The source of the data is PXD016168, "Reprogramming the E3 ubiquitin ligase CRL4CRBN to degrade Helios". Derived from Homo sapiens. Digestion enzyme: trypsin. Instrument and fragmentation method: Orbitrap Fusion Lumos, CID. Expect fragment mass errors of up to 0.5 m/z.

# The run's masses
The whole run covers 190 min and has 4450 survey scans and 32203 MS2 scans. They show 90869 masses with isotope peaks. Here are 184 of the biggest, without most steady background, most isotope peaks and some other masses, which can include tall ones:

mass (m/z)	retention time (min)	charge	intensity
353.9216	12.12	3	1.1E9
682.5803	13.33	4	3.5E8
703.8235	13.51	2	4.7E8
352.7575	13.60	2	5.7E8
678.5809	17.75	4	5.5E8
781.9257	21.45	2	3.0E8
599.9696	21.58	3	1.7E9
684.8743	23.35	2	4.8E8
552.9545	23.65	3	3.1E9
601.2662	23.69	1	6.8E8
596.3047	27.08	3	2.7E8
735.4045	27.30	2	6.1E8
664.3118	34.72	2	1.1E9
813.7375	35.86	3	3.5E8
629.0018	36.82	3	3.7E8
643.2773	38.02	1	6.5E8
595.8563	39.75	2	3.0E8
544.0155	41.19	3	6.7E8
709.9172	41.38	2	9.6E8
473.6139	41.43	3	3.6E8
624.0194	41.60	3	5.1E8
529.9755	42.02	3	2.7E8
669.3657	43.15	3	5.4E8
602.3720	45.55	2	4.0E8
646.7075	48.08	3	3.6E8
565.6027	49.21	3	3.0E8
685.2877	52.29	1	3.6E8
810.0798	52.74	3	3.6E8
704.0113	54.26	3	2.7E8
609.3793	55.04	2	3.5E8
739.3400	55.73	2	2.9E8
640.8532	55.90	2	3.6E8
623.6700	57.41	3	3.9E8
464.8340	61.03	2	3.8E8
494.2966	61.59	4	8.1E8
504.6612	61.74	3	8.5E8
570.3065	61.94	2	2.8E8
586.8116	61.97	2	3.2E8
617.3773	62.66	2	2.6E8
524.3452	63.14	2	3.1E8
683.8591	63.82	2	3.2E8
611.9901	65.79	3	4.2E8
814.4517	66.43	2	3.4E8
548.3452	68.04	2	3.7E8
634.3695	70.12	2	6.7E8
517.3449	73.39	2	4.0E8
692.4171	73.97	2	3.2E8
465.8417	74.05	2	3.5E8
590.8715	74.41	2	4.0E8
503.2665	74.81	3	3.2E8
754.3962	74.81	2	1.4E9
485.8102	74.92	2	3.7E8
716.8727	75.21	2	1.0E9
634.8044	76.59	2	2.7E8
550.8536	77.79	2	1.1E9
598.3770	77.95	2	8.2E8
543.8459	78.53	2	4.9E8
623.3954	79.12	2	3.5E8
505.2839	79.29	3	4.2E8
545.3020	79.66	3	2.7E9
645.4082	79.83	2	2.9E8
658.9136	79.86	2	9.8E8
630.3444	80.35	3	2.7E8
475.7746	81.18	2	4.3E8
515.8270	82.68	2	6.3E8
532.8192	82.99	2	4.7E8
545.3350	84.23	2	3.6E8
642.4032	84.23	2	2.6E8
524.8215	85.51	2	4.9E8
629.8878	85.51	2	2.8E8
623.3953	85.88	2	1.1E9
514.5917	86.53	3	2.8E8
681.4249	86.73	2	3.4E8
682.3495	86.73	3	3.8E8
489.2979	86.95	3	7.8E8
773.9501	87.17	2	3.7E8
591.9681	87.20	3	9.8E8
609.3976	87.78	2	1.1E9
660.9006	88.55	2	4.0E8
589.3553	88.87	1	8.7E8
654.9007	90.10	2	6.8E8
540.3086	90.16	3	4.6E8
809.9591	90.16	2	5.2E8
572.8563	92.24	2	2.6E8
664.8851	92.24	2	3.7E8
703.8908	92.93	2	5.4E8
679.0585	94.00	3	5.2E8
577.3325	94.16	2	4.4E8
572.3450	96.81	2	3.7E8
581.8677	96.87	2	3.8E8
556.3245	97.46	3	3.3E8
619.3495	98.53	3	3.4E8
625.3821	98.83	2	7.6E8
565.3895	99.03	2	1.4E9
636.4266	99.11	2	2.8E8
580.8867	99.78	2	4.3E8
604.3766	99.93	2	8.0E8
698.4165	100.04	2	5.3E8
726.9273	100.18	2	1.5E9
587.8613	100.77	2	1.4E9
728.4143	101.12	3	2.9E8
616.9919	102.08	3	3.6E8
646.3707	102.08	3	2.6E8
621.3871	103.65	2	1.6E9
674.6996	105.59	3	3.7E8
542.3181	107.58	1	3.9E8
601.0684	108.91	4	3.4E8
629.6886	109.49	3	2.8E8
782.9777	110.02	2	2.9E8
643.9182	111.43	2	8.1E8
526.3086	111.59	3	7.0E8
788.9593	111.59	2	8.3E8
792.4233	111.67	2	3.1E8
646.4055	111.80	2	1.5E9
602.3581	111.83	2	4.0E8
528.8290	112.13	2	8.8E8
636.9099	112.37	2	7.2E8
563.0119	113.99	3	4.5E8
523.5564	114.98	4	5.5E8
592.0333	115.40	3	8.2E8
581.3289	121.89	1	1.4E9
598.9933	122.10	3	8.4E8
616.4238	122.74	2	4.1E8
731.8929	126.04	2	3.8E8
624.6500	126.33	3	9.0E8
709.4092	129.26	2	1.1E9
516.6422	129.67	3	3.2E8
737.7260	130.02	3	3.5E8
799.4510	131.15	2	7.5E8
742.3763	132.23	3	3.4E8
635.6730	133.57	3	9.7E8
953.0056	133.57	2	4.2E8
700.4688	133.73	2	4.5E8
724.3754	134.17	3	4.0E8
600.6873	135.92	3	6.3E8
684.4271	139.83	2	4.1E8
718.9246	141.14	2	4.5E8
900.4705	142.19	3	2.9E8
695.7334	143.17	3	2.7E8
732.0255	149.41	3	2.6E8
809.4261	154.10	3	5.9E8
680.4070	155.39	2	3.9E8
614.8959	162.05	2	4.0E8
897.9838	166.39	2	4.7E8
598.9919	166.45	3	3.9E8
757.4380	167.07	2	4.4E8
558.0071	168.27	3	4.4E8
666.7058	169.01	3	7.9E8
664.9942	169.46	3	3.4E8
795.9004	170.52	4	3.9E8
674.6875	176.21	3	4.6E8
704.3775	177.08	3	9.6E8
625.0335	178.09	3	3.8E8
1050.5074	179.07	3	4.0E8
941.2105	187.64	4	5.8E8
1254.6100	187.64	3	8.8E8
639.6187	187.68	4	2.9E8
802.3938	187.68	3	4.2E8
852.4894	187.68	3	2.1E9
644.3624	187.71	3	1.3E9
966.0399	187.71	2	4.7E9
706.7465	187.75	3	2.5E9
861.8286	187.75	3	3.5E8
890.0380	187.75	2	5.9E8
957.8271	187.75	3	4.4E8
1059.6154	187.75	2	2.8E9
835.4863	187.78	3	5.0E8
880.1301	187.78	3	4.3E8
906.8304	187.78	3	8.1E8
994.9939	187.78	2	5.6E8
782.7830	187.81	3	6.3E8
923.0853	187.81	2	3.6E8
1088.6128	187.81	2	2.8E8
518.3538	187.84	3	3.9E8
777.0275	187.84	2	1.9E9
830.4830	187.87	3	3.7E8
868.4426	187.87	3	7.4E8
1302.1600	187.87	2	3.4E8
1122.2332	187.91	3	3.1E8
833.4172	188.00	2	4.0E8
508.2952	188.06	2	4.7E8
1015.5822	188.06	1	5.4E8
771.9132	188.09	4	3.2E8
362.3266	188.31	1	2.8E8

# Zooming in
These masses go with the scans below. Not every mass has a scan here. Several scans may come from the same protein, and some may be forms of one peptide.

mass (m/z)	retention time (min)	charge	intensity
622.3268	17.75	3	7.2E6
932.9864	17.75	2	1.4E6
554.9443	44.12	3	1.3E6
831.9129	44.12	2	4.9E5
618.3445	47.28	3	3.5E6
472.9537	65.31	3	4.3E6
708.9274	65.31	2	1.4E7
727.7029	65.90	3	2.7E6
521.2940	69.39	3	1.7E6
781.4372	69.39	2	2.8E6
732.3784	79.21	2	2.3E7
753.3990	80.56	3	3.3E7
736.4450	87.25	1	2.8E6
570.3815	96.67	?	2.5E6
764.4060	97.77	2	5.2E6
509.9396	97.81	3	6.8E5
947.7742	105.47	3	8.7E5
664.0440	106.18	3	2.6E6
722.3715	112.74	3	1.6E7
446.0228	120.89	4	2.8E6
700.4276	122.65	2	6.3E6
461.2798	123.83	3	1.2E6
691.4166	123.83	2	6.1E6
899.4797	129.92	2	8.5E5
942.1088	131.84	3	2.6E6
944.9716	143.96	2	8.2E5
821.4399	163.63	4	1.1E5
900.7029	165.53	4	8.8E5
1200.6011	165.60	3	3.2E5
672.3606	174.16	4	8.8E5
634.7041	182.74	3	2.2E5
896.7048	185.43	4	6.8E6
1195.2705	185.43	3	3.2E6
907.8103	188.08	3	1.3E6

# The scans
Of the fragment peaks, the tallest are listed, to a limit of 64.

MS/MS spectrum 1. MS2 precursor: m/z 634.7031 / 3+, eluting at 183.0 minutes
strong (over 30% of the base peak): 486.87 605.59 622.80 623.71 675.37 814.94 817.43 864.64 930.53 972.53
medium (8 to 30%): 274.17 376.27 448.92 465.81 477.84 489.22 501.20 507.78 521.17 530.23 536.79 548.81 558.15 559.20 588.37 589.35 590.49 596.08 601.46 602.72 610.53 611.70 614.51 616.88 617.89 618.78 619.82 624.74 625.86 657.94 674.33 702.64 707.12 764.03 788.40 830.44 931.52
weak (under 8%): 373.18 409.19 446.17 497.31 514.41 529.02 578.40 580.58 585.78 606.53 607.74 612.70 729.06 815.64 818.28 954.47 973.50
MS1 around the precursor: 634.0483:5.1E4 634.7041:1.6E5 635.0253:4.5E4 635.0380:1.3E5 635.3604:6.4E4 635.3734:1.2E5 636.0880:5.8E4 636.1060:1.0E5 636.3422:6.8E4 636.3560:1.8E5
Match: (+229.16)-M(+15.99)VLLDLPSISSQVVR
ID confidence: 99%
Lower-ranked matches: n/a
Protein: Vacuolar protein sorting-associated protein 53 homolog (VPS53, Q5VIR6)
Ion assignments:
| m/z | ion |
|---|---|
| 274.17 | y2 +VR |
| 373.18 | y3 +V |
| 501.20 | y4 +Q |
| 588.37 | y5 +S |
| 675.37 | y6 +S |
| 788.40 | y7 +I |
| 972.53 | y9 +PS |
| 486.87 | y9^2+ |
| 817.43 | b5 |
| 930.53 | b6 +L |
| 514.41 | b7^2+ +P |
| 558.15 | b8^2+ +S |
| 614.51 | b9^2+ +I |
| 814.94 | b13^2+ |
| 864.64 | b14^2+ +V |
| 548.81 | b8-18^2+ |
| 605.59 | b9-18^2+ |
| 818.28 | b5 iso1 |
| 931.52 | b6 iso1 |
| 973.50 | y9 iso1 |

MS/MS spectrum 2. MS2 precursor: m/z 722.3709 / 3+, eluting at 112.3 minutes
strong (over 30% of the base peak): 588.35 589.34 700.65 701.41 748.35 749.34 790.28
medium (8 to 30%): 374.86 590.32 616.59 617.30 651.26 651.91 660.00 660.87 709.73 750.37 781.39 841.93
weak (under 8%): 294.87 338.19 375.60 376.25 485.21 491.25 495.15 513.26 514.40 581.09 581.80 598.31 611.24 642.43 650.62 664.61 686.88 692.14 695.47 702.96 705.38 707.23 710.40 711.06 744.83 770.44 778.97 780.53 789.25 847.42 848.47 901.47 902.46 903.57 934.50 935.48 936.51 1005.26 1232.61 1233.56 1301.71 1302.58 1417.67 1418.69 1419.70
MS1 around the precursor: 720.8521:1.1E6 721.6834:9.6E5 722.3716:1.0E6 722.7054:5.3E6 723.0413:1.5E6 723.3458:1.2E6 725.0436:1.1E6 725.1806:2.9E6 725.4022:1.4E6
Match: (+229.16)-GLIQEMSGDASVC(+57.02)PDK(+229.16)
ID confidence: 99%
Lower-ranked matches: n/a
Protein: Semaphorin-4D (SEMA4D, Q92854)
Ion assignments:
| m/z | ion |
|---|---|
| 376.25 | y1 +K(+229.16) |
| 491.25 | y2 +D |
| 588.35 | y3 +P |
| 748.35 | y4 +C(+57.02) |
| 374.86 | y4^2+ |
| 847.42 | y5 +V |
| 934.50 | y6 +S |
| 513.26 | b3 +(+229.16)-GLI |
| 770.44 | b5 +QE |
| 901.47 | b6 +M |
| 616.59 | b10^2+ |
| 660.00 | b11^2+ +S |
| 1417.67 | b12 +V |
| 709.73 | b12^2+ |
| 700.65 | b12-18^2+ |
| 651.26 | b11-18^2+ or b11-17^2+ |

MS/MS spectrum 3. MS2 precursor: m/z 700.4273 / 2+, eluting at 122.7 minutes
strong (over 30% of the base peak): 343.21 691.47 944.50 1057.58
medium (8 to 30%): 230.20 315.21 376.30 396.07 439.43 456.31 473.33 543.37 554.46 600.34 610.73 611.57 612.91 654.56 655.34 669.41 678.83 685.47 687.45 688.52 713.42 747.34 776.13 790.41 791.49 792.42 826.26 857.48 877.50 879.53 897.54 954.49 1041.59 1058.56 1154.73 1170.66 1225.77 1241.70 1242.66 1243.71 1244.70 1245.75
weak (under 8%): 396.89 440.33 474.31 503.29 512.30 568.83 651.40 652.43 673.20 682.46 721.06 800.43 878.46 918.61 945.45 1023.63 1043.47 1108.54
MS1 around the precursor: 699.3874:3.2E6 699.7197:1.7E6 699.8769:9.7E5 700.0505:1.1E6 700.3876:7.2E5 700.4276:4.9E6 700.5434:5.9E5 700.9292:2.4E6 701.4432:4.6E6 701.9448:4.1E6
Match: (+229.16)-IISGSPLGSLAR
ID confidence: 99%
Lower-ranked matches: n/a
Protein: Caspase recruitment domain-containing protein 11 (CARD11, Q9BXL7)
Ion assignments:
| m/z | ion |
|---|---|
| 503.29 | y5 |
| 713.42 | y7 +PL |
| 800.43 | y8 +S |
| 857.48 | y9 +G |
| 944.50 | y10 +S |
| 1057.58 | y11 +I |
| 343.21 | b1 +(+229.16)-I |
| 456.31 | b2 +I |
| 543.37 | b3 +S |
| 600.34 | b4 +G |
| 687.45 | b5 +S |
| 897.54 | b7 +PL |
| 954.49 | b8 +G |
| 1041.59 | b9 +S |
| 1154.73 | b10 +L |
| 1225.77 | b11 +A |
| 669.41 | b5-18 |
| 879.53 | b7-18 |
| 1023.63 | b9-18 |
| 315.21 | a1 |
| 691.47 | p-18^2+ |
| 688.52 | b5 iso1 |
| 945.45 | y10 iso1 |
| 1058.56 | y11 iso1 |

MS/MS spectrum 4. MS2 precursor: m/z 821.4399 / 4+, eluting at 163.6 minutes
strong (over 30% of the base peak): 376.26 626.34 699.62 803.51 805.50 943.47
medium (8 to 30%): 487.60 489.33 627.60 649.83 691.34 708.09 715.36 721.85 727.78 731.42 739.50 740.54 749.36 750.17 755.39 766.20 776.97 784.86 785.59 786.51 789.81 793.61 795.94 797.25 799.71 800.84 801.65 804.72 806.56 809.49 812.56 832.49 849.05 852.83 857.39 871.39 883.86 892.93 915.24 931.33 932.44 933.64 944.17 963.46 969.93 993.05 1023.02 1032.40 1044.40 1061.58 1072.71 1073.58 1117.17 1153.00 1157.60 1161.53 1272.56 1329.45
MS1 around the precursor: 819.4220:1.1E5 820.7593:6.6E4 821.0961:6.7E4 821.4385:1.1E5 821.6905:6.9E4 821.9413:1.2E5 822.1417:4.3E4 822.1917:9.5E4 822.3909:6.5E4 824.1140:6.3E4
Match: (+229.16)-M(+15.99)QWQNVEHVGDQSPYVTSVILHIK(+229.16)
ID confidence: 99%
Lower-ranked matches: n/a
Protein: Vacuolar protein sorting-associated protein 53 homolog (VPS53, Q5VIR6)
Ion assignments:
| m/z | ion |
|---|---|
| 376.26 | y1 +K(+229.16) |
| 489.33 | y2 +I |
| 626.34 | y3 +H |
| 739.50 | y4 +L |
| 750.17 | y11^2+ |
| 793.61 | y12^2+ +S |
| 915.24 | y14^2+ +DQ |
| 943.47 | y15^2+ +G |
| 993.05 | y16^2+ +V |
| 1061.58 | y17^2+ +H |
| 691.34 | b3 +(+229.16)-M(+15.99)QW |
| 1032.40 | b6 +QNV |
| 1161.53 | b7 +E |
| 649.83 | b8^2+ +H |
| 699.62 | b9^2+ +V |
| 785.59 | b11^2+ +GD |
| 892.93 | b13^2+ +QS |
| 1023.02 | b15^2+ +PY |
| 1072.71 | b16^2+ +V |
| 1272.56 | b20^2+ |
| 1329.45 | b21^2+ +L |
| 883.86 | b13-18^2+ |
| 1157.60 | b18-18^2+ |
| 932.44 | b14-18^2+ or b22^3+ |
| 740.54 | y4 iso1 |

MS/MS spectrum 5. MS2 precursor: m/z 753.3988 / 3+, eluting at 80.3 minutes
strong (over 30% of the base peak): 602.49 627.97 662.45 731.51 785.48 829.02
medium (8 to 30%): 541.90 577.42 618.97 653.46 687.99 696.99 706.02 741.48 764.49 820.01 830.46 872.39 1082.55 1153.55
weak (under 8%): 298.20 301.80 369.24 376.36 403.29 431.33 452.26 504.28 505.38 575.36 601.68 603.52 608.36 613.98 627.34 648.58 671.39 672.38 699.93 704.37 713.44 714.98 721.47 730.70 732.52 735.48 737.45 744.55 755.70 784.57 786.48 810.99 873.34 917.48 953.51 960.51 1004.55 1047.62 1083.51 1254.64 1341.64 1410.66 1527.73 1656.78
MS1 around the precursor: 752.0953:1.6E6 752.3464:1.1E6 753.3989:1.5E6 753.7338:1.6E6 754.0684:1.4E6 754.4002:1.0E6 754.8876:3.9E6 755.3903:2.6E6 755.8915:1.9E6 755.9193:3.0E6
Match: (+229.16)-PSEELPAEATSSVEPEK(+229.16)
ID confidence: 99%
Lower-ranked matches: n/a
Protein: SR-related and CTD-associated factor 4 (SCAF4, O95104)
Ion assignments:
| m/z | ion |
|---|---|
| 376.36 | y1 +K(+229.16) |
| 602.49 | y3 +PE |
| 301.80 | y3^2+ |
| 731.51 | y4 +E |
| 830.46 | y5 +V |
| 917.48 | y6 +S |
| 1004.55 | y7 +S |
| 653.46 | y10^2+ +EAT |
| 737.45 | y12^2+ +PA |
| 672.38 | b4 |
| 785.48 | b5 +L |
| 953.51 | b7 +PA |
| 1082.55 | b8 +E |
| 541.90 | b8^2+ |
| 1153.55 | b9 +A |
| 577.42 | b9^2+ |
| 1254.64 | b10 +T |
| 627.97 | b10^2+ |
| 1341.64 | b11 +S |
| 714.98 | b12^2+ +S |
| 1527.73 | b13 +V |
| 764.49 | b13^2+ |
| 1656.78 | b14 +E |
| 829.02 | b14^2+ |
| 713.44 | y4-18 |
| 618.97 | b10-18^2+ |
| 662.45 | b11-18^2+ |
| 1410.66 | b12-18 |
| 706.02 | b12-18^2+ |
| 820.01 | b14-18^2+ |
| 603.52 | y3 iso1 |
| 732.52 | y4 iso1 |
| 786.48 | b5 iso1 |
| 1083.51 | b8 iso1 |

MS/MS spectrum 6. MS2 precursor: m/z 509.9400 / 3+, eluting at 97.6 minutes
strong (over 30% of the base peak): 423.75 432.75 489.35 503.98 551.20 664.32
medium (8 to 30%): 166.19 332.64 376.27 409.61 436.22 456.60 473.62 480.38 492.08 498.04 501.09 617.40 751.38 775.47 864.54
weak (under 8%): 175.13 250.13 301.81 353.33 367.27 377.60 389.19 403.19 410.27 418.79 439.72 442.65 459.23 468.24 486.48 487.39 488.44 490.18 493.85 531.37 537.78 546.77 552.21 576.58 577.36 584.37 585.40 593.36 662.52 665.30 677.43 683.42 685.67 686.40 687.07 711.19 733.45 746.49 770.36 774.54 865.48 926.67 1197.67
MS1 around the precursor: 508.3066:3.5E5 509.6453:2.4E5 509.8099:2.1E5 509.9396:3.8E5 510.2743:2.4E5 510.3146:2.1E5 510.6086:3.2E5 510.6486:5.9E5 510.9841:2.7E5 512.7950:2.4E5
Match: (+229.16)-TYVGTLLDC(+57.02)TR
ID confidence: 99%
Lower-ranked matches: n/a
Protein: Zinc finger protein 609 (ZNF609, O15014)
Ion assignments:
| m/z | ion |
|---|---|
| 175.13 | y1 +R |
| 436.22 | y3 +C(+57.02)T |
| 551.20 | y4 +D |
| 664.32 | y5 +L |
| 332.64 | y5^2+ |
| 389.19 | y6^2+ +L |
| 439.72 | y7^2+ +T |
| 468.24 | y8^2+ +G |
| 1197.67 | y10 +YV |
| 166.19 | b1^2+ +(+229.16)-T |
| 593.36 | b3 +YV |
| 751.38 | b5 +GT |
| 376.27 | b5^2+ |
| 864.54 | b6 +L |
| 432.75 | b6^2+ |
| 489.35 | b7^2+ +L |
| 546.77 | b8^2+ +D |
| 677.43 | b10^2+ +C(+57.02)T |
| 733.45 | b5-18 |
| 367.27 | b5-18^2+ |
| 423.75 | b6-18^2+ |
| 480.38 | b7-18^2+ |
| 537.78 | b8-18^2+ |
| 503.98 | p-18^3+ |
| 552.21 | y4 iso1 |
| 665.30 | y5 iso1 |
| 865.48 | b6 iso1 |

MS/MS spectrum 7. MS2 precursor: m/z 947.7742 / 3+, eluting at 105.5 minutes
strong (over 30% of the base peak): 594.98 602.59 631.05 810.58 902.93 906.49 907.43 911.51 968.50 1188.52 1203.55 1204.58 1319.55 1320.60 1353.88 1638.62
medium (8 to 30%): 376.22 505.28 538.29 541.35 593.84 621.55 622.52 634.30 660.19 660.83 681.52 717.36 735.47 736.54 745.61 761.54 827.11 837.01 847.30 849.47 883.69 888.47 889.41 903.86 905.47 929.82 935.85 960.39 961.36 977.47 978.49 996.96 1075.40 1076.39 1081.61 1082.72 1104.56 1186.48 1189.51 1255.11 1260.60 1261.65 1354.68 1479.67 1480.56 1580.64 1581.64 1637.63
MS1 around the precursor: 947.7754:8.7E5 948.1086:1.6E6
Match: (+229.16)-EM(+15.99)DPEIDIMC(+57.02)TGPEAGNTEEK(+229.16) isolated at M+1
ID confidence: 99%
Lower-ranked matches: n/a
Protein: Inositol 1,4,5-trisphosphate-gated calcium channel ITPR2 (ITPR2, Q14571)
Ion assignments:
| m/z | ion |
|---|---|
| 376.22 | y1 +K(+229.16) |
| 505.28 | y2 +E |
| 634.30 | y3 +E |
| 735.47 | y4 +T |
| 849.47 | y5 +N |
| 906.49 | y6 +G |
| 977.47 | y7 +A |
| 1203.55 | y9 +PE |
| 602.59 | y9^2+ |
| 1260.60 | y10 +G |
| 631.05 | y10^2+ |
| 681.52 | y11^2+ +T |
| 761.54 | y12^2+ +C(+57.02) |
| 827.11 | y13^2+ +M |
| 883.69 | y14^2+ +I |
| 847.30 | b5 |
| 960.39 | b6 +I |
| 1075.40 | b7 +D |
| 1188.52 | b8 +I |
| 594.98 | b8^2+ |
| 1319.55 | b9 +M |
| 1479.67 | b10 +C(+57.02) |
| 1580.64 | b11 +T |
| 1637.63 | b12 +G |
| 717.36 | y4-18 |
| 888.47 | y6-18 |
| 889.41 | y6-17 |
| 810.58 | b12-18^2+ |
| 907.43 | y6 iso1 |
| 961.36 | b6 iso1 |
| 978.49 | y7 iso1 |
| 1076.39 | b7 iso1 |
| 1189.51 | b8 iso1 |
| 1204.58 | y9 iso1 |
| 1261.65 | y10 iso1 |
| 1581.64 | b11 iso1 |

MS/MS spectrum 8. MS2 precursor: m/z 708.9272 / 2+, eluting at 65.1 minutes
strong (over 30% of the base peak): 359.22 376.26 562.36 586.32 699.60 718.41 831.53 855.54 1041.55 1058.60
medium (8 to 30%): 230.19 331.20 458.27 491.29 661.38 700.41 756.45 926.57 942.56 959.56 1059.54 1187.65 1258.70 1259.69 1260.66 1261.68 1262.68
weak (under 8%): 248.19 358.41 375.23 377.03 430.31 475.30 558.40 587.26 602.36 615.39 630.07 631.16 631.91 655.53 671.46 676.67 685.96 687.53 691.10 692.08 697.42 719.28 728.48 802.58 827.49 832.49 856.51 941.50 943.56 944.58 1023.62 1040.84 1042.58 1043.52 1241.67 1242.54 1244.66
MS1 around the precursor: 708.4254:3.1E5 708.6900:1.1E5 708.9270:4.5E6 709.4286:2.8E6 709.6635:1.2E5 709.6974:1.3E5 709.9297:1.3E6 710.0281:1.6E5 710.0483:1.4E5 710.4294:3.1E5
Match: (+229.16)-EVQLGVADK(+229.16)
ID confidence: 99%
Lower-ranked matches: n/a
Protein: RNA-binding motif protein, X-linked 2 (RBMX2, Q9Y388)
Ion assignments:
| m/z | ion |
|---|---|
| 376.26 | y1 +K(+229.16) |
| 491.29 | y2 +D |
| 562.36 | y3 +A |
| 661.38 | y4 +V |
| 718.41 | y5 +G |
| 831.53 | y6 +L |
| 959.56 | y7 +Q |
| 1058.60 | y8 +V |
| 359.22 | b1 +(+229.16)-E |
| 458.27 | b2 +V |
| 586.32 | b3 +Q |
| 756.45 | b5 +LG |
| 855.54 | b6 +V |
| 926.57 | b7 +A |
| 1041.55 | b8 +D |
| 941.50 | y7-18 |
| 942.56 | y7-17 |
| 331.20 | a1 |
| 430.31 | a2 |
| 558.40 | a3 |
| 671.46 | a4 |
| 827.49 | a6 |
| 587.26 | b3 iso1 |
| 719.28 | y5 iso1 |
| 832.49 | y6 iso1 |
| 856.51 | b6 iso1 |
| 943.56 | y7-17 iso1 |
| 1042.58 | b8 iso1 |
| 1059.54 | y8 iso1 |

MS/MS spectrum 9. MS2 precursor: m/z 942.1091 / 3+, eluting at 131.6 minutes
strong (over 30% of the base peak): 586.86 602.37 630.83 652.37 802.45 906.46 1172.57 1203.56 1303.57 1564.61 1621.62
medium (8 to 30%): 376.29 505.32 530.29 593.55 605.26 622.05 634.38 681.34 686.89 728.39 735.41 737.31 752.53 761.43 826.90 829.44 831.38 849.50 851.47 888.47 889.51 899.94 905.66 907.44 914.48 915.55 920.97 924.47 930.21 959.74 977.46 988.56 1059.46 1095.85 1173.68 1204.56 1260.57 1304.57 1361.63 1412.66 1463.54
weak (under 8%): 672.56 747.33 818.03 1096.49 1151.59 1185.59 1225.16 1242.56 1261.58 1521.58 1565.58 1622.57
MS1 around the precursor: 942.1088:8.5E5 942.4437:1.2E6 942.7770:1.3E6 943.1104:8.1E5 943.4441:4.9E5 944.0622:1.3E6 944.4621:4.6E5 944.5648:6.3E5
Match: (+229.16)-EMDPEIDIMC(+57.02)TGPEAGNTEEK(+229.16)
ID confidence: 99%
Lower-ranked matches: n/a
Protein: Inositol 1,4,5-trisphosphate-gated calcium channel ITPR2 (ITPR2, Q14571)
Ion assignments:
| m/z | ion |
|---|---|
| 376.29 | y1 +K(+229.16) |
| 505.32 | y2 +E |
| 634.38 | y3 +E |
| 735.41 | y4 +T |
| 849.50 | y5 +N |
| 906.46 | y6 +G |
| 977.46 | y7 +A |
| 1203.56 | y9 +PE |
| 602.37 | y9^2+ |
| 1260.57 | y10 +G |
| 630.83 | y10^2+ |
| 1361.63 | y11 +T |
| 681.34 | y11^2+ |
| 1521.58 | y12 +C(+57.02) |
| 761.43 | y12^2+ |
| 826.90 | y13^2+ +M |
| 605.26 | b3 +(+229.16)-EMD |
| 831.38 | b5 +PE |
| 1059.46 | b7 +ID |
| 530.29 | b7^2+ |
| 1172.57 | b8 +I |
| 586.86 | b8^2+ |
| 1303.57 | b9 +M |
| 652.37 | b9^2+ |
| 1463.54 | b10 +C(+57.02) |
| 1564.61 | b11 +T |
| 1621.62 | b12 +G |
| 924.47 | b14^2+ +PE |
| 1095.85 | b18^2+ |
| 888.47 | y6-18 |
| 1185.59 | y9-18 |
| 1242.56 | y10-18 |
| 752.53 | y12-18^2+ |
| 818.03 | y13-18^2+ |
| 802.45 | b12-18^2+ |
| 1151.59 | b19-18^2+ |
| 988.56 | b16^2+ or y16-18^2+ |
| 889.51 | y6-18 iso1 |
| 907.44 | y6 iso1 |
| 1173.68 | b8 iso1 |
| 1204.56 | y9 iso1 |
| 1261.58 | y10 iso1 |
| 1304.57 | b9 iso1 |
| 1565.58 | b11 iso1 |
| 1622.57 | b12 iso1 |

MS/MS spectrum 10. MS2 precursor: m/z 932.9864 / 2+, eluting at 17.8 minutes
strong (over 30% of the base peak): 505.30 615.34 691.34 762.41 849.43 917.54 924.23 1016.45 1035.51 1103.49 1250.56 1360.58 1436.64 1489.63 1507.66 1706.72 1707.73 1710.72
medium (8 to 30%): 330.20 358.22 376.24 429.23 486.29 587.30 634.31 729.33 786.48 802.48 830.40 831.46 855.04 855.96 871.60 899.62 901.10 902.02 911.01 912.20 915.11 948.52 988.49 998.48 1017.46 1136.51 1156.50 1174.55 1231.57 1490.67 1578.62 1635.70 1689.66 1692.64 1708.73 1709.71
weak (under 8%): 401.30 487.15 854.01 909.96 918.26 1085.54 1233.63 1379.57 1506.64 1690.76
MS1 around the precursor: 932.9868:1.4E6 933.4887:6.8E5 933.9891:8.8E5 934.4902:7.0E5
Match: (+229.16)-GAAGENTSVSAGEEK(+229.16)
ID confidence: 99%
Lower-ranked matches: n/a
Protein: Testis-specific Y-encoded-like protein 5 (TSPYL5, Q86VY4)
Ion assignments:
| m/z | ion |
|---|---|
| 376.24 | y1 +K(+229.16) |
| 505.30 | y2 +E |
| 634.31 | y3 +E |
| 691.34 | y4 +G |
| 762.41 | y5 +A |
| 849.43 | y6 +S |
| 948.52 | y7 +V |
| 1035.51 | y8 +S |
| 1136.51 | y9 +T |
| 1250.56 | y10 +N |
| 1379.57 | y11 +E |
| 1436.64 | y12 +G |
| 1507.66 | y13 +A |
| 1578.62 | y14 +A |
| 358.22 | b2 +(+229.16)-GA |
| 429.23 | b3 +A |
| 486.29 | b4 +G |
| 615.34 | b5 +E |
| 729.33 | b6 +N |
| 830.40 | b7 +T |
| 917.54 | b8 +S |
| 1016.45 | b9 +V |
| 1103.49 | b10 +S |
| 1174.55 | b11 +A |
| 1231.57 | b12 +G |
| 1360.58 | b13 +E |
| 1489.63 | b14 +E |
| 1233.63 | y10-17 |
| 998.48 | b9-18 |
| 1085.54 | b10-18 |
| 1156.50 | b11-18 |
| 330.20 | a2 |
| 401.30 | a3 |
| 587.30 | a5 |
| 988.49 | a9 |
| 924.23 | p-18^2+ |
| 831.46 | b7 iso1 |

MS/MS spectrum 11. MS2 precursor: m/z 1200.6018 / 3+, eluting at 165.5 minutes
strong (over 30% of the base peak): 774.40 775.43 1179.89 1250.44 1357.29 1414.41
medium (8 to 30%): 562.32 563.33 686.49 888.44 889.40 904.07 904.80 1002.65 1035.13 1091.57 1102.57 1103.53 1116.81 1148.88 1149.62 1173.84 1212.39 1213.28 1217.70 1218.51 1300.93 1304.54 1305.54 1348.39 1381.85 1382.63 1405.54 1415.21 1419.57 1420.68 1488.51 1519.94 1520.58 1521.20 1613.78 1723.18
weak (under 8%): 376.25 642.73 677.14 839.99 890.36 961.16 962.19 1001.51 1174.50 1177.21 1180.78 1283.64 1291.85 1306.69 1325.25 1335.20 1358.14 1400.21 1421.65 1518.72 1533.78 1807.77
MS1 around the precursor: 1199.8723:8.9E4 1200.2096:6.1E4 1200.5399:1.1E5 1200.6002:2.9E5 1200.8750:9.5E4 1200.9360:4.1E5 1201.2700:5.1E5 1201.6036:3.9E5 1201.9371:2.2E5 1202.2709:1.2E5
Match: (+229.16)-VK(+229.16)PEELESFC(+57.02)EGGM(+15.99)LDSDTLNPDWK(+229.16)
ID confidence: 99%
Lower-ranked matches: n/a
Protein: SR-related and CTD-associated factor 4 (SCAF4, O95104)
Ion assignments:
| m/z | ion |
|---|---|
| 376.25 | y1 +K(+229.16) |
| 562.32 | y2 +W |
| 774.40 | y4 +PD |
| 888.44 | y5 +N |
| 1001.51 | y6 +L |
| 1102.57 | y7 +T |
| 1217.70 | y8 +D |
| 1304.54 | y9 +S |
| 1419.57 | y10 +D |
| 686.49 | b2 +(+229.16)-VK(+229.16) |
| 1283.64 | b7 |
| 642.73 | b7^2+ |
| 904.07 | b11^2+ |
| 961.16 | b13^2+ +GG |
| 1148.88 | b16^2+ +M(+15.99)LD |
| 1519.94 | b23^2+ |
| 1400.21 | y22-18^2+ |
| 563.33 | y2 iso1 |
| 1305.54 | y9 iso1 |
| 1420.68 | y10 iso1 |

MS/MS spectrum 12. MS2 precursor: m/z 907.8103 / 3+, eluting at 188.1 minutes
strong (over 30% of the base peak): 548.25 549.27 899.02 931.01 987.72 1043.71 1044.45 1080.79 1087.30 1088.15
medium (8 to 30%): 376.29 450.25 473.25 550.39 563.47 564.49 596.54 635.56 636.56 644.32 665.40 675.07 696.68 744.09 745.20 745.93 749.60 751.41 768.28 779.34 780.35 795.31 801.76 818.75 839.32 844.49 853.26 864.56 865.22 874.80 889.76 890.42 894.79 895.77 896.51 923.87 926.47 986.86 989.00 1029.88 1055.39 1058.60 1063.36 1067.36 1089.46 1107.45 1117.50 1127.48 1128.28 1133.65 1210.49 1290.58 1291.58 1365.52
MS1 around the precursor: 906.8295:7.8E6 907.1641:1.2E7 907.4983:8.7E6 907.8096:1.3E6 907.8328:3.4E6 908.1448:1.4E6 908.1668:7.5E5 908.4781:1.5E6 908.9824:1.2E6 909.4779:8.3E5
Match: (+229.16)-IPFFDDVGAVTLQYFDTLFQR
ID confidence: 80%
Lower-ranked matches: other (prob. 20%)
Protein: SCY1-like protein 2 (SCYL2, Q6P3W7), if the peptide is right
Ion assignments:
| m/z | ion |
|---|---|
| 450.25 | y3 +FQR |
| 563.47 | y4 +L |
| 779.34 | y6 +DT |
| 926.47 | y7 +F |
| 1089.46 | y8 +Y |
| 801.76 | y13^2+ |
| 1290.58 | b10 |
| 696.68 | b11^2+ +T |
| 1029.88 | b16^2+ |
| 1210.49 | b19^2+ +TLF |
| 744.09 | b12-18^2+ |
| 780.35 | y6 iso1 |

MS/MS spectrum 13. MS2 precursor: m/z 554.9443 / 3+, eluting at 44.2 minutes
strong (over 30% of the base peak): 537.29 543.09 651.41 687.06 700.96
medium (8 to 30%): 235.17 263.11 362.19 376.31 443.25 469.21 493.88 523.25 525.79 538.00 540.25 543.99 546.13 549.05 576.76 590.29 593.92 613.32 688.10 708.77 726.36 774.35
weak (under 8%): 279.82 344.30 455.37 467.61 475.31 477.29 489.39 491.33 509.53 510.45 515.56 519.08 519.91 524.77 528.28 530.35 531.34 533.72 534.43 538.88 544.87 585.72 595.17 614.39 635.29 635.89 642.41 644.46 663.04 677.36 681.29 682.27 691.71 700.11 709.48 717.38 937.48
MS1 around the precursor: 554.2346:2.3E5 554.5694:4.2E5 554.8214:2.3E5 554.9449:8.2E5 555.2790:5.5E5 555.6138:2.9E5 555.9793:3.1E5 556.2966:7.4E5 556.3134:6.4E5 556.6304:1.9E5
Match: DFVDLSTGEDAHK(+229.16)
ID confidence: 99%
Lower-ranked matches: n/a
Protein: Translation initiation factor eIF2 assembly protein (CDC123, O75794)
Ion assignments:
| m/z | ion |
|---|---|
| 376.31 | y1 +K(+229.16) |
| 443.25 | y6^2+ |
| 493.88 | y7^2+ +T |
| 537.29 | y8^2+ +S |
| 593.92 | y9^2+ +L |
| 651.41 | y10^2+ +D |
| 700.96 | y11^2+ +V |
| 774.35 | y12^2+ +F |
| 263.11 | b2 +DF |
| 362.19 | b3 +V |
| 477.29 | b4 +D |
| 590.29 | b5 +L |
| 677.36 | b6 +S |
| 540.25 | b10^2+ |
| 644.46 | b12^2+ +AH |
| 235.17 | a2 |
| 549.05 | p-18^3+ |

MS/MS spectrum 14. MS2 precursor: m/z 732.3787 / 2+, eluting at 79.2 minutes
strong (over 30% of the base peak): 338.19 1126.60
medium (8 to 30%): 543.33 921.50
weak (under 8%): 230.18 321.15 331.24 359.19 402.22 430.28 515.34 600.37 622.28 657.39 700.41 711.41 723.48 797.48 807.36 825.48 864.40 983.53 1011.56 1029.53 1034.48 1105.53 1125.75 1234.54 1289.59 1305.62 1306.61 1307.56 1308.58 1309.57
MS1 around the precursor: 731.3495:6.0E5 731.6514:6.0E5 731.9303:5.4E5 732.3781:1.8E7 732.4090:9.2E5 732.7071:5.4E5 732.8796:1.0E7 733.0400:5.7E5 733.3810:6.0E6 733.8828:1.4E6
Match: (+229.16)-EALGGPAWDYR
ID confidence: 99%
Lower-ranked matches: n/a
Protein: Inositol 1,4,5-trisphosphate-gated calcium channel ITPR2 (ITPR2, Q14571)
Ion assignments:
| m/z | ion |
|---|---|
| 338.19 | y2 +YR |
| 807.36 | y6 |
| 864.40 | y7 +G |
| 921.50 | y8 +G |
| 1034.48 | y9 +L |
| 1105.53 | y10 +A |
| 359.19 | b1 +(+229.16)-E |
| 430.28 | b2 +A |
| 543.33 | b3 +L |
| 600.37 | b4 +G |
| 657.39 | b5 +G |
| 825.48 | b7 +PA |
| 1011.56 | b8 +W |
| 1126.60 | b9 +D |
| 1289.59 | b10 +Y |
| 321.15 | y2-17 |
| 622.28 | y4-17 |
| 331.24 | a1 |
| 402.22 | a2 |
| 515.34 | a3 |
| 723.48 | p-18^2+ |

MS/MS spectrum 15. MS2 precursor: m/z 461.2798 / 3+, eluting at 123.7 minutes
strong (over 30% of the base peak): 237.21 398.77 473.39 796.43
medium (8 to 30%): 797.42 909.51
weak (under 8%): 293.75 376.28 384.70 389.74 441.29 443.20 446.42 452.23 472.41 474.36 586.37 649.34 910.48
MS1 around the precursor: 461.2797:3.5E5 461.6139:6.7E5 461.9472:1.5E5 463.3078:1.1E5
Match: (+229.16)-FANSFIPK(+229.16)
ID confidence: 99%
Lower-ranked matches: n/a
Protein: Vacuolar protein sorting-associated protein 53 homolog (VPS53, Q5VIR6)
Ion assignments:
| m/z | ion |
|---|---|
| 376.28 | y1 +K(+229.16) |
| 473.39 | y2 +P |
| 237.21 | y2^2+ |
| 586.37 | y3 +I |
| 293.75 | y3^2+ |
| 649.34 | b4 |
| 796.43 | b5 +F |
| 398.77 | b5^2+ |
| 909.51 | b6 +I |
| 389.74 | b5-18^2+ |
| 446.42 | b6-18^2+ |
| 474.36 | y2 iso1 |
| 797.42 | b5 iso1 |
| 910.48 | b6 iso1 |

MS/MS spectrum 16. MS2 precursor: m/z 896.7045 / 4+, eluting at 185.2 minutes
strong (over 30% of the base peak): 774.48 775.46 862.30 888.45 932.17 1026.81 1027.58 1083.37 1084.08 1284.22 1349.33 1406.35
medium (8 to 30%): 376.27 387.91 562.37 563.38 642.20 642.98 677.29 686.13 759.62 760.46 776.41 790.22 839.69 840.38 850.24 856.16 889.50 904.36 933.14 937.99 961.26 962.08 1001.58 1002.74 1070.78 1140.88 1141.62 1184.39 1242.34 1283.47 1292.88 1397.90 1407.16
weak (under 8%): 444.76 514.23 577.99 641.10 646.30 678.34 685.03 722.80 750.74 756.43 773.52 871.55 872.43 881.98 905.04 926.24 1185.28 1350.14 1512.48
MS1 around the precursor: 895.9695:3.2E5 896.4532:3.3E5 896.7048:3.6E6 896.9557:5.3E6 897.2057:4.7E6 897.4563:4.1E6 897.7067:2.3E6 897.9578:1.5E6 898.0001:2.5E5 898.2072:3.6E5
Compared with scan 11, this peptide measures about 15.99 Da lighter. Shared peaks include scan 11's b13^2+, y1, y2, y4, y5 and y6. Moved by the same mass, divided by the ion's charge: that scan's b16^2+ to 1140.88.
Match: (+229.16)-VK(+229.16)PEELESFC(+57.02)EGGMLDSDTLNPDWK(+229.16)
ID confidence: 99%
Lower-ranked matches: n/a
Protein: SR-related and CTD-associated factor 4 (SCAF4, O95104)
Ion assignments:
| m/z | ion |
|---|---|
| 376.27 | y1 +K(+229.16) |
| 562.37 | y2 +W |
| 677.29 | y3 +D |
| 774.48 | y4 +P |
| 387.91 | y4^2+ |
| 888.45 | y5 +N |
| 444.76 | y5^2+ |
| 1001.58 | y6 +L |
| 577.99 | b6^2+ |
| 686.13 | b8^2+ +ES |
| 759.62 | b9^2+ +F |
| 839.69 | b10^2+ +C(+57.02) |
| 961.26 | b13^2+ +EGG |
| 1026.81 | b14^2+ +M |
| 1083.37 | b15^2+ +L |
| 1140.88 | b16^2+ +D |
| 1184.39 | b17^2+ +S |
| 756.43 | y4-18 |
| 871.55 | y5-17 |
| 678.34 | y3 iso1 |
| 775.46 | y4 iso1 |

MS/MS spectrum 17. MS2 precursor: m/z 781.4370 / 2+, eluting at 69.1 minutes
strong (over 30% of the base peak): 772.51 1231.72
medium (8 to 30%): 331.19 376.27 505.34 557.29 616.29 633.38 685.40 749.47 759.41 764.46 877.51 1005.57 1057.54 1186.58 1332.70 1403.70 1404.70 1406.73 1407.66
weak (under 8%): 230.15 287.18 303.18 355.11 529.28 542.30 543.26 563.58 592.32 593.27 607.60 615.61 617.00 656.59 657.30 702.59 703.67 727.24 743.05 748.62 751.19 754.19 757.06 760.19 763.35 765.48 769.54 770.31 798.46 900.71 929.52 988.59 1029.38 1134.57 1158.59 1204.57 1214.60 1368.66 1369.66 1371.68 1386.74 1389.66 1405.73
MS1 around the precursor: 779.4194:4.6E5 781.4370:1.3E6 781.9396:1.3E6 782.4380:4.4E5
Match: (+229.16)-TPEQIMQEK(+229.16)
ID confidence: 99%
Lower-ranked matches: n/a
Protein: Centromere protein H (CENPH, Q9H3R5)
Ion assignments:
| m/z | ion |
|---|---|
| 376.27 | y1 +K(+229.16) |
| 505.34 | y2 +E |
| 633.38 | y3 +Q |
| 764.46 | y4 +M |
| 877.51 | y5 +I |
| 1005.57 | y6 +Q |
| 1134.57 | y7 +E |
| 1231.72 | y8 +P |
| 331.19 | b1 +(+229.16)-T |
| 557.29 | b3 +PE |
| 685.40 | b4 +Q |
| 798.46 | b5 +I |
| 929.52 | b6 +M |
| 1057.54 | b7 +Q |
| 1186.58 | b8 +E |
| 988.59 | y6-17 |
| 303.18 | a1 |
| 529.28 | a3 |
| 657.30 | a4 |
| 616.29 | y8^2+ or y3-17 |
| 772.51 | p-18^2+ |
| 765.48 | y4 iso1 |

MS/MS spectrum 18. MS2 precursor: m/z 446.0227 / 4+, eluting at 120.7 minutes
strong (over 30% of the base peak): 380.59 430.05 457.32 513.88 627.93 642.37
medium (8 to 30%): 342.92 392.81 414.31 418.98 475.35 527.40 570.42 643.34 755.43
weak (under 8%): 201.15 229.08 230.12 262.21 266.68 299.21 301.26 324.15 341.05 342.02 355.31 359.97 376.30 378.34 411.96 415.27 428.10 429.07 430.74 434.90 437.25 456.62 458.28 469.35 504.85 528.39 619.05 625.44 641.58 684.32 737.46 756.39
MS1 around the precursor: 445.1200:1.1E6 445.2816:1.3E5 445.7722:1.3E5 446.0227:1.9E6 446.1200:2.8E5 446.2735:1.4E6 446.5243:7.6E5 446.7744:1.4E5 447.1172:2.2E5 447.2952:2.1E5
Match: (+229.16)-AILDILEHDRK(+229.16)
ID confidence: 99%
Lower-ranked matches: n/a
Protein: Caspase recruitment domain-containing protein 11 (CARD11, Q9BXL7)
Ion assignments:
| m/z | ion |
|---|---|
| 266.68 | y2^2+ +RK(+229.16) |
| 324.15 | y3^2+ +D |
| 392.81 | y4^2+ +H |
| 457.32 | y5^2+ +E |
| 513.88 | y6^2+ +L |
| 342.92 | y6^3+ |
| 570.42 | y7^2+ +I |
| 380.59 | y7^3+ |
| 627.93 | y8^2+ +D |
| 418.98 | y8^3+ |
| 414.31 | b2 +(+229.16)-AI |
| 527.40 | b3 +L |
| 642.37 | b4 +D |
| 755.43 | b5 +I |
| 415.27 | b2 iso1 |
| 528.39 | b3 iso1 |
| 643.34 | b4 iso1 |
| 756.39 | b5 iso1 |

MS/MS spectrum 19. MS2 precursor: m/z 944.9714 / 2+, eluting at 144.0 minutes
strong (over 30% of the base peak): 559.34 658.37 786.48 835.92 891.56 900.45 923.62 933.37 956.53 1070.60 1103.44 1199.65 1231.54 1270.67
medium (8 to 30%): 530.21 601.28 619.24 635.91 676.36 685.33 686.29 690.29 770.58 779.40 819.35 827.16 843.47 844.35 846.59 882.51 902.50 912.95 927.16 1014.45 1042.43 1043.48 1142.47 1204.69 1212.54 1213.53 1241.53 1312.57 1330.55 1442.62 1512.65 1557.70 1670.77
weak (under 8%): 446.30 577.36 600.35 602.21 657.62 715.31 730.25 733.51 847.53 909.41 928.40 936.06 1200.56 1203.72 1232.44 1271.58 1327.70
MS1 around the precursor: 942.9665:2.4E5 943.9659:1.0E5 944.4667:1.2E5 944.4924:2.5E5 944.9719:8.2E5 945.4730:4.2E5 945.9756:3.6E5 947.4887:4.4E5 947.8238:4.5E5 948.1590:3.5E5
Match: (+229.16)-DTLVQGLNEAGDDLEA
ID confidence: 99%
Lower-ranked matches: n/a
Protein: eIF5-mimic protein 1 (BZW2, Q9Y6E2)
Ion assignments:
| m/z | ion |
|---|---|
| 619.24 | y6 |
| 690.29 | y7 +A |
| 819.35 | y8 +E |
| 933.37 | y9 +N |
| 1103.44 | y11 +GL |
| 1231.54 | y12 +Q |
| 1330.55 | y13 +V |
| 446.30 | b2 +(+229.16)-DT |
| 559.34 | b3 +L |
| 658.37 | b4 +V |
| 786.48 | b5 +Q |
| 843.47 | b6 +G |
| 956.53 | b7 +L |
| 1070.60 | b8 +N |
| 1199.65 | b9 +E |
| 1270.67 | b10 +A |
| 1327.70 | b11 +G |
| 1442.62 | b12 +D |
| 1557.70 | b13 +D |
| 1670.77 | b14 +L |
| 601.28 | y6-18 |
| 1213.53 | y12-18 |
| 1312.57 | y13-18 |
| 936.06 | p-18^2+ |
| 1200.56 | b9 iso1 |
| 1232.44 | y12 iso1 |
| 1271.58 | b10 iso1 |

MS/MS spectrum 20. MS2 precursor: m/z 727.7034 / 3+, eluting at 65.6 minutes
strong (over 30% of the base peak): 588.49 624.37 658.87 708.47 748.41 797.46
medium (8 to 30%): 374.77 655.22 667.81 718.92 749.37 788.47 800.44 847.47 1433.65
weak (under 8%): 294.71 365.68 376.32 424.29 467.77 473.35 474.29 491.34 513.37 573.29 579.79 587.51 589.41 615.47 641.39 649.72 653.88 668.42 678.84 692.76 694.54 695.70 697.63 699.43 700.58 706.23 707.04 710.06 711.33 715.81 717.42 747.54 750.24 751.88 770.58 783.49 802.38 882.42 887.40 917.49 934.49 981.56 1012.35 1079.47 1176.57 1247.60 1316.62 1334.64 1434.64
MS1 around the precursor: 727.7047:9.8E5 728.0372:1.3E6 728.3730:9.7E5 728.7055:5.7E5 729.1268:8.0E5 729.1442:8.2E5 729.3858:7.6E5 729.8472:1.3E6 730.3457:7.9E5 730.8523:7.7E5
Compared with scan 2, the neutral mass is about 16.00 Da heavier. Recurring here: that scan's b5, y1, y2, y3, y4, y4^2+, y5 and y6. Shifted by that mass, divided by the ion's charge: that scan's b10^2+ to 624.37, b11^2+ to 667.81, b12 to 1433.65, b12^2+ to 717.42.
Match: (+229.16)-GLIQEM(+15.99)SGDASVC(+57.02)PDK(+229.16)
ID confidence: 99%
Lower-ranked matches: n/a
Protein: Semaphorin-4D (SEMA4D, Q92854)
Ion assignments:
| m/z | ion |
|---|---|
| 376.32 | y1 +K(+229.16) |
| 491.34 | y2 +D |
| 588.49 | y3 +P |
| 294.71 | y3^2+ |
| 748.41 | y4 +C(+57.02) |
| 374.77 | y4^2+ |
| 847.47 | y5 +V |
| 424.29 | y5^2+ |
| 934.49 | y6 +S |
| 467.77 | y6^2+ |
| 513.37 | b3 +(+229.16)-GLI |
| 641.39 | b4 +Q |
| 770.58 | b5 +E |
| 1176.57 | b9 |
| 1247.60 | b10 +A |
| 624.37 | b10^2+ |
| 1334.64 | b11 +S |
| 667.81 | b11^2+ |
| 1433.65 | b12 +V |
| 717.42 | b12^2+ |
| 797.46 | b13^2+ +C(+57.02) |
| 473.35 | y2-18 |
| 474.29 | y2-17 |
| 1316.62 | b11-18 |
| 658.87 | b11-18^2+ |
| 708.47 | b12-18^2+ |
| 788.47 | b13-18^2+ |
| 749.37 | y4 iso1 |
| 1434.64 | b12 iso1 |

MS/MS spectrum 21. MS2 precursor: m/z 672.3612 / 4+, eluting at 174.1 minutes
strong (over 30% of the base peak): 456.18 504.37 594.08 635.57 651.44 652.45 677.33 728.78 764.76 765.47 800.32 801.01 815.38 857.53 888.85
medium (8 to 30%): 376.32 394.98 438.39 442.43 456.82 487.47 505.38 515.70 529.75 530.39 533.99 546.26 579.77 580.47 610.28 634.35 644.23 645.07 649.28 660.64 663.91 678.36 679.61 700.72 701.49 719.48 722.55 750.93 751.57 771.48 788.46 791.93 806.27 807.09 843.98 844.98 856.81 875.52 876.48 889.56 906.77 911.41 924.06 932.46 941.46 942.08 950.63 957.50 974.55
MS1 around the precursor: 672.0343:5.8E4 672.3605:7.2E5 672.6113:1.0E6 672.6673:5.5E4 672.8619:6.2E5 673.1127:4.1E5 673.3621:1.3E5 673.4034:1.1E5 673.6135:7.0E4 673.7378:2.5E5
Match: (+229.16)-DSNMPHFQTLQAIVSHFQK(+229.16)
ID confidence: 99%
Lower-ranked matches: n/a
Protein: Centrosomal protein of 70 kDa (CEP70, Q8NHQ1)
Ion assignments:
| m/z | ion |
|---|---|
| 376.32 | y1 +K(+229.16) |
| 504.37 | y2 +Q |
| 651.44 | y3 +F |
| 788.46 | y4 +H |
| 875.52 | y5 +S |
| 974.55 | y6 +V |
| 750.93 | y11^2+ |
| 815.38 | y12^2+ +Q |
| 888.85 | y13^2+ +F |
| 546.26 | b3 +(+229.16)-DSN |
| 677.33 | b4 +M |
| 911.41 | b6 +PH |
| 456.18 | b6^2+ |
| 529.75 | b7^2+ +F |
| 594.08 | b8^2+ +Q |
| 764.76 | b11^2+ +TLQ |
| 800.32 | b12^2+ +A |
| 906.77 | b14^2+ +IV |
| 728.78 | b17^3+ +SHF |
| 644.23 | b9^2+ or y9^2+ |
| 700.72 | y10^2+ or b10^2+ |
| 771.48 | y4-17 or b18^3+ |
| 505.38 | y2 iso1 |
| 652.45 | y3 iso1 |
| 678.36 | b4 iso1 |
| 876.48 | y5 iso1 |

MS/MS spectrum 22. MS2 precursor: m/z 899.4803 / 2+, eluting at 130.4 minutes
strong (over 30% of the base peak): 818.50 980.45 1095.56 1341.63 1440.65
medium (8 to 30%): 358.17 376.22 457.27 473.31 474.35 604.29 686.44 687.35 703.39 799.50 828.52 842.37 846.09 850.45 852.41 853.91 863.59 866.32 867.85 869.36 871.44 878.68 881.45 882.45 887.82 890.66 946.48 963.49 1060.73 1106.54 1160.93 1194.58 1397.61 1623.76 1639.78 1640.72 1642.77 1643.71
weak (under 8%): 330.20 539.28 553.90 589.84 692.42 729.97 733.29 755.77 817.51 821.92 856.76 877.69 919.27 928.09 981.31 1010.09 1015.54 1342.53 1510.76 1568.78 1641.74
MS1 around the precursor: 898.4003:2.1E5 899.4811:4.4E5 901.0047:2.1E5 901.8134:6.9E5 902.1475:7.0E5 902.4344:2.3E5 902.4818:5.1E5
Match: (+229.16)-QVFVDQC(+57.02)YQLLR
ID confidence: 99%
Lower-ranked matches: n/a
Protein: Zinc finger protein 654 (ZNF654, Q8IZM8)
Ion assignments:
| m/z | ion |
|---|---|
| 692.42 | y5 |
| 852.41 | y6 +C(+57.02) |
| 980.45 | y7 +Q |
| 1095.56 | y8 +D |
| 1194.58 | y9 +V |
| 1341.63 | y10 +F |
| 1440.65 | y11 +V |
| 358.17 | b1 +(+229.16)-Q |
| 457.27 | b2 +V |
| 604.29 | b3 +F |
| 703.39 | b4 +V |
| 818.50 | b5 +D |
| 946.48 | b6 +Q |
| 1106.54 | b7 +C(+57.02) |
| 1397.61 | b9 +YQ |
| 1510.76 | b10 +L |
| 1623.76 | b11 +L |
| 963.49 | y7-17 |
| 539.28 | y8-18^2+ |
| 686.44 | b4-17 |
| 330.20 | a1 |
| 890.66 | p-18^2+ |
| 981.31 | y7 iso1 |
| 1342.53 | y10 iso1 |

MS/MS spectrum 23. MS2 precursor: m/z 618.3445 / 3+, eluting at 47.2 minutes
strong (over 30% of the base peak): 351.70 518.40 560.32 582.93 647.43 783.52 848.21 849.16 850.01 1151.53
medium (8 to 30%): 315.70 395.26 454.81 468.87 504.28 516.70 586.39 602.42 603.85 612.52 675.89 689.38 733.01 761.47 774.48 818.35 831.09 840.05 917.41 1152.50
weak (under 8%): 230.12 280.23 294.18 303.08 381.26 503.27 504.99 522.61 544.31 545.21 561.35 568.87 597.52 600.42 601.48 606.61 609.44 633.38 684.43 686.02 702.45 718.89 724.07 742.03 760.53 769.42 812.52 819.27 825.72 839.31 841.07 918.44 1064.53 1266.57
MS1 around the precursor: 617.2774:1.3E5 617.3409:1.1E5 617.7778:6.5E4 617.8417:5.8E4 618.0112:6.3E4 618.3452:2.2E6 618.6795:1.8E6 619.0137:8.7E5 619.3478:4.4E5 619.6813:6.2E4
Match: (+229.16)-K(+229.16)DSFVEEGNTLR
ID confidence: 99%
Lower-ranked matches: n/a
Protein: Inositol 1,4,5-trisphosphate-gated calcium channel ITPR2 (ITPR2, Q14571)
Ion assignments:
| m/z | ion |
|---|---|
| 503.27 | y4 |
| 560.32 | y5 +G |
| 689.38 | y6 +E |
| 818.35 | y7 +E |
| 917.41 | y8 +V |
| 1064.53 | y9 +F |
| 1151.53 | y10 +S |
| 1266.57 | y11 +D |
| 294.18 | b1^2+ +(+229.16)-K(+229.16) |
| 702.45 | b2 +D |
| 351.70 | b2^2+ |
| 395.26 | b3^2+ +S |
| 468.87 | b4^2+ +F |
| 518.40 | b5^2+ +V |
| 582.93 | b6^2+ +E |
| 647.43 | b7^2+ +E |
| 675.89 | b8^2+ +G |
| 733.01 | b9^2+ +N |
| 783.52 | b10^2+ +T |
| 840.05 | b11^2+ +L |
| 684.43 | b2-18 |
| 774.48 | b10-18^2+ |
| 831.09 | b11-18^2+ |
| 761.47 | a3 |
| 612.52 | p-18^3+ |
| 561.35 | y5 iso1 |
| 819.27 | y7 iso1 |
| 1152.50 | y10 iso1 |

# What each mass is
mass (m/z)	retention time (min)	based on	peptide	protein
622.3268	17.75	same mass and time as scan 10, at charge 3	(+229.16)-GAAGENTSVSAGEEK(+229.16)	TSPYL5
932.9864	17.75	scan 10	(+229.16)-GAAGENTSVSAGEEK(+229.16)	TSPYL5
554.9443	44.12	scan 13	DFVDLSTGEDAHK(+229.16)	CDC123
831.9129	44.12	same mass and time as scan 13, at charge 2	DFVDLSTGEDAHK(+229.16)	CDC123
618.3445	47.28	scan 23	(+229.16)-K(+229.16)DSFVEEGNTLR	ITPR2
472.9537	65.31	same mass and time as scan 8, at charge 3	(+229.16)-EVQLGVADK(+229.16)	RBMX2
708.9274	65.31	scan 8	(+229.16)-EVQLGVADK(+229.16)	RBMX2
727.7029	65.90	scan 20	(+229.16)-GLIQEM(+15.99)SGDASVC(+57.02)PDK(+229.16)	SEMA4D
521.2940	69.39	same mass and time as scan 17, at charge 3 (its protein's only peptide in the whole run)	(+229.16)-TPEQIMQEK(+229.16)	CENPH (rests on one peptide)
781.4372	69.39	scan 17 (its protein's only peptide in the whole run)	(+229.16)-TPEQIMQEK(+229.16)	CENPH (rests on one peptide)
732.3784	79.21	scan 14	(+229.16)-EALGGPAWDYR	ITPR2
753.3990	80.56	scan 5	(+229.16)-PSEELPAEATSSVEPEK(+229.16)	SCAF4
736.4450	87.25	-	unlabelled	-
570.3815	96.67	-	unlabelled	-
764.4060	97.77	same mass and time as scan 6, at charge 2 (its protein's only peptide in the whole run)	(+229.16)-TYVGTLLDC(+57.02)TR	ZNF609 (rests on one peptide)
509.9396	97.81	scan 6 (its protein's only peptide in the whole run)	(+229.16)-TYVGTLLDC(+57.02)TR	ZNF609 (rests on one peptide)
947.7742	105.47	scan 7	(+229.16)-EM(+15.99)DPEIDIMC(+57.02)TGPEAGNTEEK(+229.16) isolated at M+1	ITPR2
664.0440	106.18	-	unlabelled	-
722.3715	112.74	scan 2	(+229.16)-GLIQEMSGDASVC(+57.02)PDK(+229.16)	SEMA4D
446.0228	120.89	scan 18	(+229.16)-AILDILEHDRK(+229.16)	CARD11
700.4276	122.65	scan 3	(+229.16)-IISGSPLGSLAR	CARD11
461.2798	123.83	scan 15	(+229.16)-FANSFIPK(+229.16)	VPS53
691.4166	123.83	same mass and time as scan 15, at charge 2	(+229.16)-FANSFIPK(+229.16)	VPS53
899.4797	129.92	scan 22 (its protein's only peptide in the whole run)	(+229.16)-QVFVDQC(+57.02)YQLLR	ZNF654 (rests on one peptide)
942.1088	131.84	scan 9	(+229.16)-EMDPEIDIMC(+57.02)TGPEAGNTEEK(+229.16)	ITPR2
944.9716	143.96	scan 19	(+229.16)-DTLVQGLNEAGDDLEA	BZW2
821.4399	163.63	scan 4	(+229.16)-M(+15.99)QWQNVEHVGDQSPYVTSVILHIK(+229.16)	VPS53
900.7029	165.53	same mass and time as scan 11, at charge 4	(+229.16)-VK(+229.16)PEELESFC(+57.02)EGGM(+15.99)LDSDTLNPDWK(+229.16)	SCAF4
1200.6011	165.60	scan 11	(+229.16)-VK(+229.16)PEELESFC(+57.02)EGGM(+15.99)LDSDTLNPDWK(+229.16)	SCAF4
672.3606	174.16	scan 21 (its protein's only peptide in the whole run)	(+229.16)-DSNMPHFQTLQAIVSHFQK(+229.16)	CEP70 (rests on one peptide)
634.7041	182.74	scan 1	(+229.16)-M(+15.99)VLLDLPSISSQVVR	VPS53
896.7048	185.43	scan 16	(+229.16)-VK(+229.16)PEELESFC(+57.02)EGGMLDSDTLNPDWK(+229.16)	SCAF4
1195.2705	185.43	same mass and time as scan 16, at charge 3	(+229.16)-VK(+229.16)PEELESFC(+57.02)EGGMLDSDTLNPDWK(+229.16)	SCAF4
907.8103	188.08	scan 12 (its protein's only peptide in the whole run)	(+229.16)-IPFFDDVGAVTLQYFDTLFQR (uncertain)	SCYL2, if the peptide is right (rests on one peptide)

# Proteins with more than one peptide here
- Scans 1, 4 and 15: 3 peptides of Vacuolar protein sorting-associated protein 53 homolog (VPS53, Q5VIR6). These scans cover residues 623-646, 670-677 and 705-719 of its 832 residues.
- Scans 3 and 18: 2 peptides of Caspase recruitment domain-containing protein 11 (CARD11, Q9BXL7). These scans cover residues 300-310 and 921-932 of its 1154 residues.
- Scans 5, 11 and 16: 2 peptides of SR-related and CTD-associated factor 4 (SCAF4, O95104). These scans cover residues 607-631 and 1121-1137 of its 1147 residues.
- Scans 7, 9, 14 and 23: 3 peptides of Inositol 1,4,5-trisphosphate-gated calcium channel ITPR2 (ITPR2, Q14571). These scans cover residues 1590-1600, 1685-1696 and 1884-1904 of its 2701 residues.